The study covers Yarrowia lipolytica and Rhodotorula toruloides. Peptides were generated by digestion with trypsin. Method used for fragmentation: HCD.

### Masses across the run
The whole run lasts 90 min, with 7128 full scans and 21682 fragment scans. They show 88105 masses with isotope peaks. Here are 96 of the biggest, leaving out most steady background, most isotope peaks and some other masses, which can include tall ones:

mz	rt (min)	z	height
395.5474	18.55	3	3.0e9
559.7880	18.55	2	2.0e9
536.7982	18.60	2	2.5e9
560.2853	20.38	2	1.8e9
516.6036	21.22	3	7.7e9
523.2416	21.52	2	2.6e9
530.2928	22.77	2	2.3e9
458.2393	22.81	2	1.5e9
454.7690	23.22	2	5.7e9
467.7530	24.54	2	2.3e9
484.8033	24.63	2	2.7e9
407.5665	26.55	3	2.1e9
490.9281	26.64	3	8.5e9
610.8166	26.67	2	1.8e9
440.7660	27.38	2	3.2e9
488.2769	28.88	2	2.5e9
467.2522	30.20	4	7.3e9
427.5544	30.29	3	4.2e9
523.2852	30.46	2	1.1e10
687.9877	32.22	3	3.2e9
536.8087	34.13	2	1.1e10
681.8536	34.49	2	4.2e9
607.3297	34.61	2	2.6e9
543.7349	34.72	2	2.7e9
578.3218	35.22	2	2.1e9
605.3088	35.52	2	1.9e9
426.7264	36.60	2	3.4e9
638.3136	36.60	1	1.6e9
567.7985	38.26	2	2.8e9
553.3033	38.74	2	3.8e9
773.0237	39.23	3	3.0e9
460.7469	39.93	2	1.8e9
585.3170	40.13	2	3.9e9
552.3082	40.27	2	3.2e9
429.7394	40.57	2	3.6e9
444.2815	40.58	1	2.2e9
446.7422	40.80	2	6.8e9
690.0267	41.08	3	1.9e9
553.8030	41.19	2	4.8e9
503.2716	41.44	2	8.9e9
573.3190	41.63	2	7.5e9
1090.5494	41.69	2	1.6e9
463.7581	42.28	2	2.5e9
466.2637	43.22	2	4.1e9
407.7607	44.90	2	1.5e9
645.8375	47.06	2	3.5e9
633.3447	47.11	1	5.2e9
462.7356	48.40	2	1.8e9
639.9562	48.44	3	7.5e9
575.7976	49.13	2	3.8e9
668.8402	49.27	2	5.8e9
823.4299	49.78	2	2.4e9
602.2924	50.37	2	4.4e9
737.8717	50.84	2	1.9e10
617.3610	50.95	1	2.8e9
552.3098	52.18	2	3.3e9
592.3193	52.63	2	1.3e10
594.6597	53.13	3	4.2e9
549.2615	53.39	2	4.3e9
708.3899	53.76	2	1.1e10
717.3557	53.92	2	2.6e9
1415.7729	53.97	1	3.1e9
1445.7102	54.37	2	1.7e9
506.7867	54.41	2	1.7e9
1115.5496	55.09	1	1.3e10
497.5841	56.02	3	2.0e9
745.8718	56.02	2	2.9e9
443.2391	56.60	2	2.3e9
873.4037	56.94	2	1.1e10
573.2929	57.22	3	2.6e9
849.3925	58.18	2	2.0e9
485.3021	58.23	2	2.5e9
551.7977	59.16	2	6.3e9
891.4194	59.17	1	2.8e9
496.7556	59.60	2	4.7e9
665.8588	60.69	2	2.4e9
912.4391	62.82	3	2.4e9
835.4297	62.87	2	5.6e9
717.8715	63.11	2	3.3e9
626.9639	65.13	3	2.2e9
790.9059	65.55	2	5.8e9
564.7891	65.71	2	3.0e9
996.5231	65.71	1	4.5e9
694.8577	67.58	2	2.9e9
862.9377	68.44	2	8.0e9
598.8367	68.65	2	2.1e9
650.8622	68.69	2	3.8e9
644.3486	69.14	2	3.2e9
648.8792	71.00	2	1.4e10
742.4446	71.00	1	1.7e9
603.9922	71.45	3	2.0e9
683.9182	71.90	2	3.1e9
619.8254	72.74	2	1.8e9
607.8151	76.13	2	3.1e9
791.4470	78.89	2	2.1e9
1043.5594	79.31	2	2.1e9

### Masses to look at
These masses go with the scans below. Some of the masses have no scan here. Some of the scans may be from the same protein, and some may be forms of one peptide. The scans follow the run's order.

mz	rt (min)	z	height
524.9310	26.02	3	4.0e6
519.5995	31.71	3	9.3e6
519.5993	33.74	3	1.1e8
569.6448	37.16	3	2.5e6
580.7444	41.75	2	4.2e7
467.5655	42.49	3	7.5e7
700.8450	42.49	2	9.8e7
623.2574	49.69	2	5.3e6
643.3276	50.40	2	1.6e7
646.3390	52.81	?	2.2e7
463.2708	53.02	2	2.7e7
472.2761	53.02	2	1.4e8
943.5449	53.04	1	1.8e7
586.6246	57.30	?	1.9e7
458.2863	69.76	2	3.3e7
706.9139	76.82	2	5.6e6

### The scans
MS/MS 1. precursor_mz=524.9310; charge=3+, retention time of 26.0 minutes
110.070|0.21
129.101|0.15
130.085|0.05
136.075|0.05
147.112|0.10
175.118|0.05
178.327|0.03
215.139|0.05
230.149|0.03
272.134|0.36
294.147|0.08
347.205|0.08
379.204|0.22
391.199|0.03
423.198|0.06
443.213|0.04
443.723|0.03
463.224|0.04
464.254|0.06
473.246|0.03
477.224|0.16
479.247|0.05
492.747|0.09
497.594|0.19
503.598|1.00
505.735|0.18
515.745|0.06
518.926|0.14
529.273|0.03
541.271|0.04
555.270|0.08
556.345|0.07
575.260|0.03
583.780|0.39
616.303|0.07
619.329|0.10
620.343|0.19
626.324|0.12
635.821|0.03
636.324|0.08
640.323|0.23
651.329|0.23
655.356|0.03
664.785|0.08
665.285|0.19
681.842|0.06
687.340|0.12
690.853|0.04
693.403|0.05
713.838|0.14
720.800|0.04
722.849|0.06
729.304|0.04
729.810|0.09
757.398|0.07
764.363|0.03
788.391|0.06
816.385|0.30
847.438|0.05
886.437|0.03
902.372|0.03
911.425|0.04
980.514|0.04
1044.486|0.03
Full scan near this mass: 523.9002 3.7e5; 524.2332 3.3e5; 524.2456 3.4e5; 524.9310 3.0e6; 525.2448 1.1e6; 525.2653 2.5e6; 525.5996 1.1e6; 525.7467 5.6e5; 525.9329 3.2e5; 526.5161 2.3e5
Call: RDGSISAEHGLGVM(ox)K
Confidence: high, 99%
Runners-up: none
Annotation: 110.070 [imm. H], 129.101 [y(1)-H2O+], 130.085 [y(1)-NH3+], 147.112 [y(1)+], 230.149 [y(2)-CH4SO+], 272.134 [b(2)+], 294.147 [y(2)+], 347.205 [y(7)-CH4SO++], 379.204 [y(7)++], 443.723 [y(8)++], 477.224 [b(9)++], 479.247 [y(9)++], 503.598 [p-CH4SO+++], 505.735 [b(10)++], 518.926 [p-H2O+++], 529.273 [b(5)+], 556.345 [y(6)-CH4SO+], 616.303 [b(6)+], 619.329 [y(13)-CH4SO++], 620.343 [y(6)+], 640.323 [b(13)++], 651.329 [y(13)++], 687.340 [b(7)+], 693.403 [y(7)-CH4SO+], 713.838 [b(14)++], 757.398 [y(7)+], 788.391 [a(8)+], 816.385 [b(8)+], 886.437 [y(8)+], 980.514 [y(10)-CH4SO+]

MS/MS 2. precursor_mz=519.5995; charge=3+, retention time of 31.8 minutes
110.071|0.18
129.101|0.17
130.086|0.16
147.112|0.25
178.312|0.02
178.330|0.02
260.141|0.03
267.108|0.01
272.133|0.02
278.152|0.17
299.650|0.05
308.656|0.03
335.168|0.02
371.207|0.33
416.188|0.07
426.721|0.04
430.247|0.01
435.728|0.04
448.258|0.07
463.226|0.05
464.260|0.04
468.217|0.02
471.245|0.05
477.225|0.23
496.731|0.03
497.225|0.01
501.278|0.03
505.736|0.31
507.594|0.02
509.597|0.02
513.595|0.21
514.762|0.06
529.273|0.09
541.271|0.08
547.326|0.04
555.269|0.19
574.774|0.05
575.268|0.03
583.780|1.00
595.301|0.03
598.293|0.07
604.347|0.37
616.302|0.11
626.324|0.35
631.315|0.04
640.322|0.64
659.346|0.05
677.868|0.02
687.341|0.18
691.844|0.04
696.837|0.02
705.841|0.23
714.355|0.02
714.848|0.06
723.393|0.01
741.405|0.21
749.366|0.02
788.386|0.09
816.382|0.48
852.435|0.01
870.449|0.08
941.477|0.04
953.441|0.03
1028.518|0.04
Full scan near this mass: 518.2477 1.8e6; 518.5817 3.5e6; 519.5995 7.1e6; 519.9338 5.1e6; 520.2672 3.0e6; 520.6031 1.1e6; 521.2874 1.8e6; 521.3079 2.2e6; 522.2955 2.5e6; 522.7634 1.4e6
Compared with scan 1, the neutral mass is about 15.99 Da lighter. Recurring here: that scan's b(5)+, b(6)+, b(7)+, b(8)+, b(9)++, b(10)++, b(13)++ and y(1)+. Shifted by that mass, divided by the ion's charge: that scan's b(14)++ to 705.841, y(2)+ to 278.152, y(6)+ to 604.347, y(7)+ to 741.405, y(7)++ to 371.207.
Call: RDGSISAEHGLGVMK
Confidence: high, 99%
Runners-up: none
Annotation: 110.071 [imm. H], 129.101 [y(1)-H2O+], 130.086 [y(1)-NH3+], 147.112 [y(1)+], 260.141 [y(2)-H2O+], 267.108 [internal-EH], 272.133 [b(2)+], 278.152 [y(2)+], 299.650 [b(6)-H2O++], 308.656 [b(6)++], 335.168 [b(7)-H2O++], 371.207 [y(7)++], 416.188 [b(4)+], 426.721 [y(8)-H2O++], 435.728 [y(8)++], 468.217 [b(9)-H2O++], 471.245 [y(9)++], 477.225 [b(9)++], 496.731 [b(10)-H2O++], 497.225 [b(10)-NH3++], 501.278 [a(5)+], 505.736 [b(10)++], 513.595 [p-H2O+++], 514.762 [y(10)++], 529.273 [b(5)+], 547.326 [y(5)+], 598.293 [b(6)-H2O+], 604.347 [y(6)+], 616.302 [b(6)+], 631.315 [b(13)-H2O++], 640.322 [b(13)++], 659.346 [a(7)+], 687.341 [b(7)+], 691.844 [y(14)-H2O++], 696.837 [b(14)-H2O++], 705.841 [b(14)++], 741.405 [y(7)+], 788.386 [a(8)+], 816.382 [b(8)+], 852.435 [y(8)-H2O+], 870.449 [y(8)+], 941.477 [y(9)+], 953.441 [b(9)+], 1028.518 [y(10)+]

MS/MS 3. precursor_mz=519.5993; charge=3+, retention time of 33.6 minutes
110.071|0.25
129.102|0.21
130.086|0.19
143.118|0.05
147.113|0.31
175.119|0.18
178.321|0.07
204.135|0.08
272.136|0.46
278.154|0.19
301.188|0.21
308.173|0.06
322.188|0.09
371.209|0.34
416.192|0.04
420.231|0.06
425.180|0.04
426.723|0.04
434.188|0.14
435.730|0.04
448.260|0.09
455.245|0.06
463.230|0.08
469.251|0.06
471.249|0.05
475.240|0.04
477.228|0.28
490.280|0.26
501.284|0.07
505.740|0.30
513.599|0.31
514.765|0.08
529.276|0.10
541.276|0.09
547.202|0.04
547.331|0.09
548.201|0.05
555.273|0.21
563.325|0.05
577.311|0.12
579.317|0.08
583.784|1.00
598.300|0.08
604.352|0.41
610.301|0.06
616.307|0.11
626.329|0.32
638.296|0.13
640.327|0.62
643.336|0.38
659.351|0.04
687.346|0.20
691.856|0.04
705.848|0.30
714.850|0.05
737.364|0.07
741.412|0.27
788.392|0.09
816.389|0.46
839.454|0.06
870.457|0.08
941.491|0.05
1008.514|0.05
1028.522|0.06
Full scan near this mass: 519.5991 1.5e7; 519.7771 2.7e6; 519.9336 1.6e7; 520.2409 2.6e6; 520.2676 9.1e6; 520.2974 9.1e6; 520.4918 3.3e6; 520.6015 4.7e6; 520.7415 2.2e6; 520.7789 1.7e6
The same precursor as scan 2, but 2 min later. The peaks in common include scan 2's y(7)+, y(7)++, y(8)+, y(8)++, y(9)+, y(9)++, y(10)+ and y(10)++.
Call: RDGSISAEHGLGVMK
Confidence: high, 99%
Runners-up: none
Annotation: 110.071 [imm. H], 129.102 [y(1)-H2O+], 130.086 [y(1)-NH3+], 147.113 [y(1)+], 272.136 [b(2)+], 278.154 [y(2)+], 308.173 [internal-HGL], 371.209 [y(7)++], 416.192 [b(4)+], 425.180 [internal-SAEH], 426.723 [y(8)-H2O++], 435.730 [y(8)++], 471.249 [y(9)++], 477.228 [b(9)++], 501.284 [a(5)+], 505.740 [b(10)++], 513.599 [p-H2O+++], 514.765 [y(10)++], 529.276 [b(5)+], 547.331 [y(5)+], 598.300 [b(6)-H2O+], 604.352 [y(6)+], 616.307 [b(6)+], 640.327 [b(13)++], 643.336 [y(13)++], 659.351 [a(7)+], 687.346 [b(7)+], 705.848 [b(14)++], 741.412 [y(7)+], 788.392 [a(8)+], 816.389 [b(8)+], 870.457 [y(8)+], 941.491 [y(9)+], 1028.522 [y(10)+]

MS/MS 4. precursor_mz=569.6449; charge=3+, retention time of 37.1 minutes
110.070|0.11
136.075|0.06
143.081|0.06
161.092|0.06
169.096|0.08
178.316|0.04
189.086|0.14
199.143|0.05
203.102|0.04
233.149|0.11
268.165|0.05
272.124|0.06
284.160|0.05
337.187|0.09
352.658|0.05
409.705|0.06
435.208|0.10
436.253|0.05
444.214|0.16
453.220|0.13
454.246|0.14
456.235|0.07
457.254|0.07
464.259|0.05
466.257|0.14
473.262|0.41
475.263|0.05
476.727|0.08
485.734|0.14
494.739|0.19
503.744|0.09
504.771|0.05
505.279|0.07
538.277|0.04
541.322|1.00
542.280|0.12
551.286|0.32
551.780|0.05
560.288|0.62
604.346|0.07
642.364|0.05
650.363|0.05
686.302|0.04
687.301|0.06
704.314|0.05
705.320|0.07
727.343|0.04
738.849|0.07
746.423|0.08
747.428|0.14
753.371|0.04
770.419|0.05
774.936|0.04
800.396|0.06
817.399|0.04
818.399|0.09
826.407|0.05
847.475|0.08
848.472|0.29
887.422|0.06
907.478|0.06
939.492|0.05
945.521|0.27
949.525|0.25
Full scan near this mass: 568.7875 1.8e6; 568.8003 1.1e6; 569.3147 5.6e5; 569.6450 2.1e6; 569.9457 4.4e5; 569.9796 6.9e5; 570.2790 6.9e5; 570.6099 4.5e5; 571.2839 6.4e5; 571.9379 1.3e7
Call: SAPAPAPAVPPTPHATPK
Confidence: medium, 65%
Runners-up: none of these - very low, 35%
Annotation: 110.070 [imm. H], 464.259 [y(9)-H2O++], 473.262 [y(9)++], 642.364 [y(13)++], 650.363 [y(6)+], 774.936 [y(16)++], 848.472 [y(8)+], 945.521 [y(9)+]

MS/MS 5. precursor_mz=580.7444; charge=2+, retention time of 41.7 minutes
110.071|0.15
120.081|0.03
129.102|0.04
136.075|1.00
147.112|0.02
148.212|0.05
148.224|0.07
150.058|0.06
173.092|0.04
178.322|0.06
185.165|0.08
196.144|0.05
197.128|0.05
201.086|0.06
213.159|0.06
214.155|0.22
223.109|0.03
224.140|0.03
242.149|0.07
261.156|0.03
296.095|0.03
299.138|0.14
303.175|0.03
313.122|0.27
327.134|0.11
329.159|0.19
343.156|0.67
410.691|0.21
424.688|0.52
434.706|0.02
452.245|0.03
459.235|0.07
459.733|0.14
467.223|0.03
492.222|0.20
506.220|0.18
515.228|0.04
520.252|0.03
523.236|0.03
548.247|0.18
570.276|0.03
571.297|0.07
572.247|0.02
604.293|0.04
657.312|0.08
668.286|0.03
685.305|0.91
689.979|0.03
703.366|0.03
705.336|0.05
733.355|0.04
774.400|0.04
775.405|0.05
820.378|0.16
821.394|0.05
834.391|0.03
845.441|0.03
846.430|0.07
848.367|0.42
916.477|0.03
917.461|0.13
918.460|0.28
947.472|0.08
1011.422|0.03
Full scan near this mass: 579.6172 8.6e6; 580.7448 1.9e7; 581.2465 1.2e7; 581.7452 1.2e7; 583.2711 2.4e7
Call: DRFEHYYM
Confidence: fairly high, 95%
Runners-up: none
Annotation: 110.071 [imm. H], 120.081 [imm. F], 136.075 [imm. Y], 150.058 [y(1)+], 299.138 [internal-YY-CO], 313.122 [y(2)+], 327.134 [internal-YY], 343.156 [b(5)++], 424.688 [b(6)++], 506.220 [b(7)++], 520.252 [a(4)+], 523.236 [y(7)++], 548.247 [b(4)+], 570.276 [internal-RFEH], 657.312 [a(5)+], 668.286 [b(5)-NH3+], 685.305 [b(5)+], 820.378 [a(6)+], 848.367 [b(6)+]

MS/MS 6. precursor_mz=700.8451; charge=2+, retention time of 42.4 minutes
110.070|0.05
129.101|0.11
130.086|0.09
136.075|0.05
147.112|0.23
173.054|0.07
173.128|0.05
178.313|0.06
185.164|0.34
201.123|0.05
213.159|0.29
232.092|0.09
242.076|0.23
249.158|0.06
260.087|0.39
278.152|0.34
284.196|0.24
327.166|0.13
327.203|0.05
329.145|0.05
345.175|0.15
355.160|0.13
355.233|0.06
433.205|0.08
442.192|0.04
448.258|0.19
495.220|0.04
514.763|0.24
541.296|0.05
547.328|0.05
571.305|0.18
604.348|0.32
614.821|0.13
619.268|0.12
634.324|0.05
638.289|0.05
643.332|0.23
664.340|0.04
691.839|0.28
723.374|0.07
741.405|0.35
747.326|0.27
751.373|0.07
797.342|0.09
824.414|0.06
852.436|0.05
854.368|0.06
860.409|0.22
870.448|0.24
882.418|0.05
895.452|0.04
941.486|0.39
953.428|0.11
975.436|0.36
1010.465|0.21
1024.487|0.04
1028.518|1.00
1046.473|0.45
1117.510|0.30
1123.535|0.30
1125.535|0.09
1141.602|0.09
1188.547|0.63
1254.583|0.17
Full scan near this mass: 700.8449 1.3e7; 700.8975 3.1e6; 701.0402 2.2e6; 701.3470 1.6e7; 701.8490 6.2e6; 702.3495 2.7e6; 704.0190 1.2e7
Relative to scan 3, this peptide measures about 156.10 Da lighter. The peaks in common include that scan's y(5)+, y(6)+, y(7)+, y(8)+, y(9)+, y(10)+, y(10)++ and y(13)++. Moved by the same mass: that scan's b(4)+ to 260.087 (b(3)+ here).
Call: DGSISAEHGLGVMK
Confidence: high, 99%
Runners-up: none
Annotation: 110.070 [imm. H], 129.101 [y(1)-H2O+], 130.086 [y(1)-NH3+], 147.112 [y(1)+], 173.054 [b(2)+], 173.128 [internal-SI-CO], 201.123 [internal-SI], 232.092 [a(3)+], 242.076 [b(3)-H2O+], 260.087 [b(3)+], 278.152 [y(2)+], 327.203 [internal-GLGV], 345.175 [internal-GSIS], 355.160 [b(4)-H2O+], 442.192 [b(5)-H2O+], 514.763 [y(10)++], 547.328 [y(5)+], 571.305 [y(11)++], 604.348 [y(6)+], 614.821 [y(12)++], 634.324 [y(13)-H2O++], 643.332 [y(13)++], 691.839 [p-H2O++], 741.405 [y(7)+], 797.342 [b(8)+], 852.436 [y(8)-H2O+], 854.368 [b(9)+], 870.448 [y(8)+], 941.486 [y(9)+], 1028.518 [y(10)+], 1123.535 [b(12)+], 1141.602 [y(11)+], 1254.583 [b(13)+]
Another precursor seems to contribute: VLAAADIQADEER (2+, m/z 700.85): 213.159 [b(2)+], 284.196 [b(3)+], 355.233 [b(4)+], 433.205 [y(3)+], 541.296 [b(6)+], 619.268 [y(5)+], 747.326 [y(6)+], 860.409 [y(7)+], 975.436 [y(8)+], 1046.473 [y(9)+], 1117.510 [y(10)+], 1188.547 [y(11)+]

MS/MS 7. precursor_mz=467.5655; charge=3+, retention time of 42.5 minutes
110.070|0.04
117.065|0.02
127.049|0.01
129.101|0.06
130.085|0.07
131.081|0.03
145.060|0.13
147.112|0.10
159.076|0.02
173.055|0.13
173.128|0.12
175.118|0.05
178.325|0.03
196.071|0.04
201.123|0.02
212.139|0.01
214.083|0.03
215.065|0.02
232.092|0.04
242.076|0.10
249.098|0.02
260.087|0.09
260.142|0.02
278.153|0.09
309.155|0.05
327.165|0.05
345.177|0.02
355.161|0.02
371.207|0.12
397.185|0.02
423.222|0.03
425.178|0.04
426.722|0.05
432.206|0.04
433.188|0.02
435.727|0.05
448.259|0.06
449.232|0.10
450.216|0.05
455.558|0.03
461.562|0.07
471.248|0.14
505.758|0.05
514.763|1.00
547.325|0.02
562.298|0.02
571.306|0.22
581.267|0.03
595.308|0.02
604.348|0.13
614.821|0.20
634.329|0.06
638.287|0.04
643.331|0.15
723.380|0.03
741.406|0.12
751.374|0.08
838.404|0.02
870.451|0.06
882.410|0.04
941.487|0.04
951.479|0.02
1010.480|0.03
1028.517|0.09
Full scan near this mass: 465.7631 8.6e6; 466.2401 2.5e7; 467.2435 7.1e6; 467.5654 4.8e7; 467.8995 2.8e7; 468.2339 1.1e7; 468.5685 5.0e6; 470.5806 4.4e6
Same neutral mass as scan 6, in a different charge state and at about the same time. Recurring here: scan 6's y(7)+, y(8)+, y(9)+, y(10)+, y(10)++, y(11)++, y(12)++ and y(13)++.
Call: DGSISAEHGLGVMK
Confidence: high, 99%
Runners-up: none
Annotation: 110.070 [imm. H], 129.101 [y(1)-H2O+], 130.085 [y(1)-NH3+], 131.081 [internal-SA-CO], 145.060 [a(2)+], 147.112 [y(1)+], 159.076 [internal-SA], 173.055 [b(2)+], 173.128 [internal-SI-CO], 201.123 [internal-SI], 232.092 [a(3)+], 242.076 [b(3)-H2O+], 260.087 [b(3)+], 260.142 [y(2)-H2O+], 278.153 [y(2)+], 345.177 [internal-GSIS], 355.161 [b(4)-H2O+], 371.207 [y(7)++], 425.178 [internal-SAEH], 426.722 [y(8)-H2O++], 435.727 [y(8)++], 461.562 [p-H2O+++], 471.248 [y(9)++], 505.758 [y(10)-H2O++], 514.763 [y(10)++], 547.325 [y(5)+], 562.298 [y(11)-H2O++], 571.306 [y(11)++], 604.348 [y(6)+], 614.821 [y(12)++], 634.329 [y(13)-H2O++], 643.331 [y(13)++], 741.406 [y(7)+], 870.451 [y(8)+], 941.487 [y(9)+], 1028.517 [y(10)+]

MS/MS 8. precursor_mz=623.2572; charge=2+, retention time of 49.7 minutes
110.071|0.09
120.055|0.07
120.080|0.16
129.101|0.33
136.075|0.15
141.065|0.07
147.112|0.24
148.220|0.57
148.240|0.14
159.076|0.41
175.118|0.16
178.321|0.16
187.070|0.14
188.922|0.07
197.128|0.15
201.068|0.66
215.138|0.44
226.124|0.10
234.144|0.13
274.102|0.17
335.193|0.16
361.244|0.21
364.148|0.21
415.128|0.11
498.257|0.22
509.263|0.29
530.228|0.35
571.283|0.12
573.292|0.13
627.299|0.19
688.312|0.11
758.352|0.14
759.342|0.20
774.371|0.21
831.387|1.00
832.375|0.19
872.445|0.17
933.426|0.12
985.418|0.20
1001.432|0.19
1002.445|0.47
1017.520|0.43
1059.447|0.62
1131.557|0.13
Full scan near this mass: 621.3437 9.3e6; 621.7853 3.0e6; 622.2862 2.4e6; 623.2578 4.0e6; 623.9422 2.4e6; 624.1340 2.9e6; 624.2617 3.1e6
Call: DAC(nem)GFEYTSK
Confidence: high, 99%
Runners-up: none
Annotation: 120.080 [imm. F], 129.101 [y(1)-H2O+], 136.075 [imm. Y], 147.112 [y(1)+], 159.076 [a(2)+], 187.070 [b(2)+], 234.144 [y(2)+], 335.193 [y(3)+], 415.128 [b(3)+], 498.257 [y(4)+], 530.228 [y(8)++], 627.299 [y(5)+], 774.371 [y(6)+], 831.387 [y(7)+], 1059.447 [y(8)+]

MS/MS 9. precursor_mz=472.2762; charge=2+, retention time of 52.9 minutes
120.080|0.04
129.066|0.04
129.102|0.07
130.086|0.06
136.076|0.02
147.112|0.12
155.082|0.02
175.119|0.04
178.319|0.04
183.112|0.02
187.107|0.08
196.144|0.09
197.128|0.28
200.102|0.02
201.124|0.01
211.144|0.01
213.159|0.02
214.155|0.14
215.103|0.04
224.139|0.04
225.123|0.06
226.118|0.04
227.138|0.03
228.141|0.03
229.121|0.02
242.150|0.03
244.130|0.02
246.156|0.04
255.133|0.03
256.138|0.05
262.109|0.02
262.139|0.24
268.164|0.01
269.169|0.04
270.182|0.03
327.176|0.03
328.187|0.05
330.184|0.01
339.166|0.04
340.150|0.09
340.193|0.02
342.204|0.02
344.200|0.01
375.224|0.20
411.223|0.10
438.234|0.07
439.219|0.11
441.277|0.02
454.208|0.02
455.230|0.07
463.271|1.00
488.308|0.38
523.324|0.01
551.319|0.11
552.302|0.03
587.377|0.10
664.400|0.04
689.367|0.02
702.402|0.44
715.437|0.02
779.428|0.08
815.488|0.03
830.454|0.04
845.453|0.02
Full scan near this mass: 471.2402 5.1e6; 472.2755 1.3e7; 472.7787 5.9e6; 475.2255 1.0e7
Call: QIDVLLDK
Confidence: high, 99%
Runners-up: none
Annotation: 129.102 [y(1)-H2O+], 130.086 [y(1)-NH3+], 147.112 [y(1)+], 187.107 [internal-DV-CO], 213.159 [internal-VL], 214.155 [a(2)+], 215.103 [internal-DV], 224.139 [b(2)-H2O+], 225.123 [b(2)-NH3+], 242.150 [b(2)+], 244.130 [y(2)-H2O+], 262.139 [y(2)+], 328.187 [internal-IDV], 339.166 [b(3)-H2O+], 340.150 [b(3)-NH3+], 342.204 [internal-LLD], 375.224 [y(3)+], 438.234 [b(4)-H2O+], 439.219 [b(4)-NH3+], 463.271 [p-H2O++], 488.308 [y(4)+], 551.319 [b(5)-H2O+], 552.302 [b(5)-NH3+], 587.377 [y(5)+], 664.400 [b(6)-H2O+], 702.402 [y(6)+], 779.428 [b(7)-H2O+], 815.488 [y(7)+]

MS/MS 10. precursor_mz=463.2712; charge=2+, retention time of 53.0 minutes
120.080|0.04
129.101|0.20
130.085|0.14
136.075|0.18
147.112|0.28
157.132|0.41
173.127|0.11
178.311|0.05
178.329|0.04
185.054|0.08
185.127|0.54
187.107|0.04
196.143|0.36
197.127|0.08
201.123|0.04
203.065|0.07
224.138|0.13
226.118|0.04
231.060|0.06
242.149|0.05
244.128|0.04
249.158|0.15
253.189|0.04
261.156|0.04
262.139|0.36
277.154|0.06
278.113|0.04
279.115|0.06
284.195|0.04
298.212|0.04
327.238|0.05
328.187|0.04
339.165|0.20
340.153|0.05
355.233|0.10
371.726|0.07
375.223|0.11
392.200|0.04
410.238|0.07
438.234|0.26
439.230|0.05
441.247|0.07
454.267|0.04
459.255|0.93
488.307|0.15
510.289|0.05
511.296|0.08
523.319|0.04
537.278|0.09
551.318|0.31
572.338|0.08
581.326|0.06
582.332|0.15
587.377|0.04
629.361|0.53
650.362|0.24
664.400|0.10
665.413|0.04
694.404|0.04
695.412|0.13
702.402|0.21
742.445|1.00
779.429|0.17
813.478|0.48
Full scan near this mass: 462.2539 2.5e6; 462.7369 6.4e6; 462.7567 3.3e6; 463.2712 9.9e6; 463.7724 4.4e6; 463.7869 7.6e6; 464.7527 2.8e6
Relative to scan 9, the neutral mass is about 18.01 Da lighter. The peaks in common include scan 9's b(2)+, y(1)+, y(2)+, y(3)+, y(4)+ and y(5)+.
Call: QID(-h2o)VLLDK
Confidence: medium, 65%
Runners-up: none of these - very low, 35%
Annotation: 129.101 [y(1)-H2O+], 130.085 [y(1)-NH3+], 147.112 [y(1)+], 224.138 [b(2)-H2O+], 242.149 [b(2)+], 244.128 [y(2)-H2O+], 262.139 [y(2)+], 339.165 [b(3)+], 375.223 [y(3)+], 410.238 [a(4)+], 438.234 [b(4)+], 454.267 [p-H2O++], 488.307 [y(4)+], 523.319 [a(5)+], 551.318 [b(5)+], 587.377 [y(5)+], 664.400 [b(6)+], 779.429 [b(7)+]

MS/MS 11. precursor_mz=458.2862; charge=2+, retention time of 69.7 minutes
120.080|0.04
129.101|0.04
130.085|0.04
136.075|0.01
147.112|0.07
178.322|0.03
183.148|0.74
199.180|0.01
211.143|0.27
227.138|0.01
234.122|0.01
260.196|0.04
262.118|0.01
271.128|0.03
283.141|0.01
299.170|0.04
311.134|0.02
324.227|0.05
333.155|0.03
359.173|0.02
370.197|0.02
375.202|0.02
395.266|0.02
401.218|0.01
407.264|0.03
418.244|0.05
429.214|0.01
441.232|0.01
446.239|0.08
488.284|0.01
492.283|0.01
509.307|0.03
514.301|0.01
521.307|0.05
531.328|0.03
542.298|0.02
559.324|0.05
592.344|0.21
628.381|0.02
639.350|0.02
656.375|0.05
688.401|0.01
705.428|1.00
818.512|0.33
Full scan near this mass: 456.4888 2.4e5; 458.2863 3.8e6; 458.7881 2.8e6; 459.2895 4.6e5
Call: PILANFLK
Confidence: high, 99%
Runners-up: none
Annotation: 120.080 [imm. F], 129.101 [y(1)-H2O+], 130.085 [y(1)-NH3+], 147.112 [y(1)+], 183.148 [a(2)+], 211.143 [b(2)+], 234.122 [internal-NF-CO], 260.196 [y(2)+], 262.118 [internal-NF], 299.170 [internal-LAN], 324.227 [b(3)+], 333.155 [internal-ANF], 375.202 [internal-NFL], 395.266 [b(4)+], 407.264 [y(3)+], 446.239 [internal-LANF], 492.283 [b(5)-NH3+], 509.307 [b(5)+], 521.307 [y(4)+], 592.344 [y(5)+], 628.381 [a(6)+], 639.350 [b(6)-NH3+], 656.375 [b(6)+], 688.401 [y(6)-NH3+], 705.428 [y(6)+], 818.512 [y(7)+]

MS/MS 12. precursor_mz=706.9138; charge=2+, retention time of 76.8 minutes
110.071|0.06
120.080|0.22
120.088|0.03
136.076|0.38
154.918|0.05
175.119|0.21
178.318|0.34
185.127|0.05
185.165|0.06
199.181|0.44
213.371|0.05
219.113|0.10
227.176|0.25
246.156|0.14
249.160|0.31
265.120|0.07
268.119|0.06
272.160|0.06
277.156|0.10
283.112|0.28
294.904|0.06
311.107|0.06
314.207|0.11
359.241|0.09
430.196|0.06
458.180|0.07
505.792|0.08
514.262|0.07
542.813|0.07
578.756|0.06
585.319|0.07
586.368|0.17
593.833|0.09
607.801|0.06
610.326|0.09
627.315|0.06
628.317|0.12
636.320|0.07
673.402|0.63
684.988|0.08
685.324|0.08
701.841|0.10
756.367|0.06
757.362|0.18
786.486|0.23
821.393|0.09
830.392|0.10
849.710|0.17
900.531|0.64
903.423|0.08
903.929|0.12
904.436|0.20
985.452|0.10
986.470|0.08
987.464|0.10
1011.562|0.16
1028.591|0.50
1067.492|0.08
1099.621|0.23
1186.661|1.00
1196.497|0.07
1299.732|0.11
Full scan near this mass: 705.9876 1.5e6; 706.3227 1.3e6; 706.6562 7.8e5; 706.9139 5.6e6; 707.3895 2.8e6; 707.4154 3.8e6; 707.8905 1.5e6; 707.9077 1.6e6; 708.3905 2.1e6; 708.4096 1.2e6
Call: LLSAQNLSNLLAR
Confidence: high, 99%
Runners-up: none
Annotation: 175.119 [y(1)+], 185.127 [internal-LA], 199.181 [a(2)+], 227.176 [b(2)+], 246.156 [y(2)+], 272.160 [internal-LSA], 314.207 [b(3)+], 359.241 [y(3)+], 505.792 [y(9)-H2O++], 585.319 [y(11)-NH3++], 586.368 [y(5)+], 593.833 [y(11)++], 610.326 [b(6)-NH3+], 673.402 [y(6)+], 786.486 [y(7)+], 900.531 [y(8)+], 1011.562 [y(9)-NH3+], 1028.591 [y(9)+], 1099.621 [y(10)+], 1186.661 [y(11)+], 1299.732 [y(12)+]

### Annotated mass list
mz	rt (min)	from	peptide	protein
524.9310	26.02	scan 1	RDGSISAEHGLGVM(ox)K	a variant or close relative of FAD-binding PCMH-type domain-containing protein (A0A2T0A3Y0)
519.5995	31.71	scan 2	RDGSISAEHGLGVMK	a variant or close relative of FAD-binding PCMH-type domain-containing protein (A0A2T0A3Y0)
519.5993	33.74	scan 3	RDGSISAEHGLGVMK	a variant or close relative of FAD-binding PCMH-type domain-containing protein (A0A2T0A3Y0)
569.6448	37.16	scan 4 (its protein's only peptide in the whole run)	SAPAPAPAVPPTPHATPK (uncertain)	DNA 3'-5' helicase (A0A0K3CDU2), if the peptide is right (rests on one peptide)
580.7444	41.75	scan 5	DRFEHYYM	Cullin-1 (A0A2S9ZY05)
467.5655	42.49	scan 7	DGSISAEHGLGVMK	a variant or close relative of FAD-binding PCMH-type domain-containing protein (A0A2T0A3Y0)
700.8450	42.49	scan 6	DGSISAEHGLGVMK	a variant or close relative of FAD-binding PCMH-type domain-containing protein (A0A2T0A3Y0)
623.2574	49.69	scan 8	DAC(nem)GFEYTSK	Cullin-1 (A0A2S9ZY05)
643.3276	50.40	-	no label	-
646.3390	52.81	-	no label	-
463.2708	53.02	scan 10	QID(-h2o)VLLDK (uncertain)	Cullin-1 (A0A2S9ZY05), if the peptide is right
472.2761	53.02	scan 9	QIDVLLDK	Cullin-1 (A0A2S9ZY05)
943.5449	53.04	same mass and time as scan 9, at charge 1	QIDVLLDK	Cullin-1 (A0A2S9ZY05)
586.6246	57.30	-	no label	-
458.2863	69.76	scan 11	PILANFLK	Cullin-1 (A0A2S9ZY05)
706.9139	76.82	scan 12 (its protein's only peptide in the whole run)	LLSAQNLSNLLAR	Impact-like protein (A0A511KMG7) (rests on one peptide)

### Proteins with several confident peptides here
- Scans 1, 2, 3, 6 and 7: 2 peptides of FAD-binding PCMH-type domain-containing protein (AAT19DRAFT_16643, A0A2T0A3Y0) or of its close relatives.
- Scans 5, 8, 9 and 11: 4 peptides of Cullin-1 (AAT19DRAFT_10797, A0A2S9ZY05). These scans cover residues 510-519, 584-591, 684-691 and 785-792 of its 809 residues. Scan 10 may belong here too.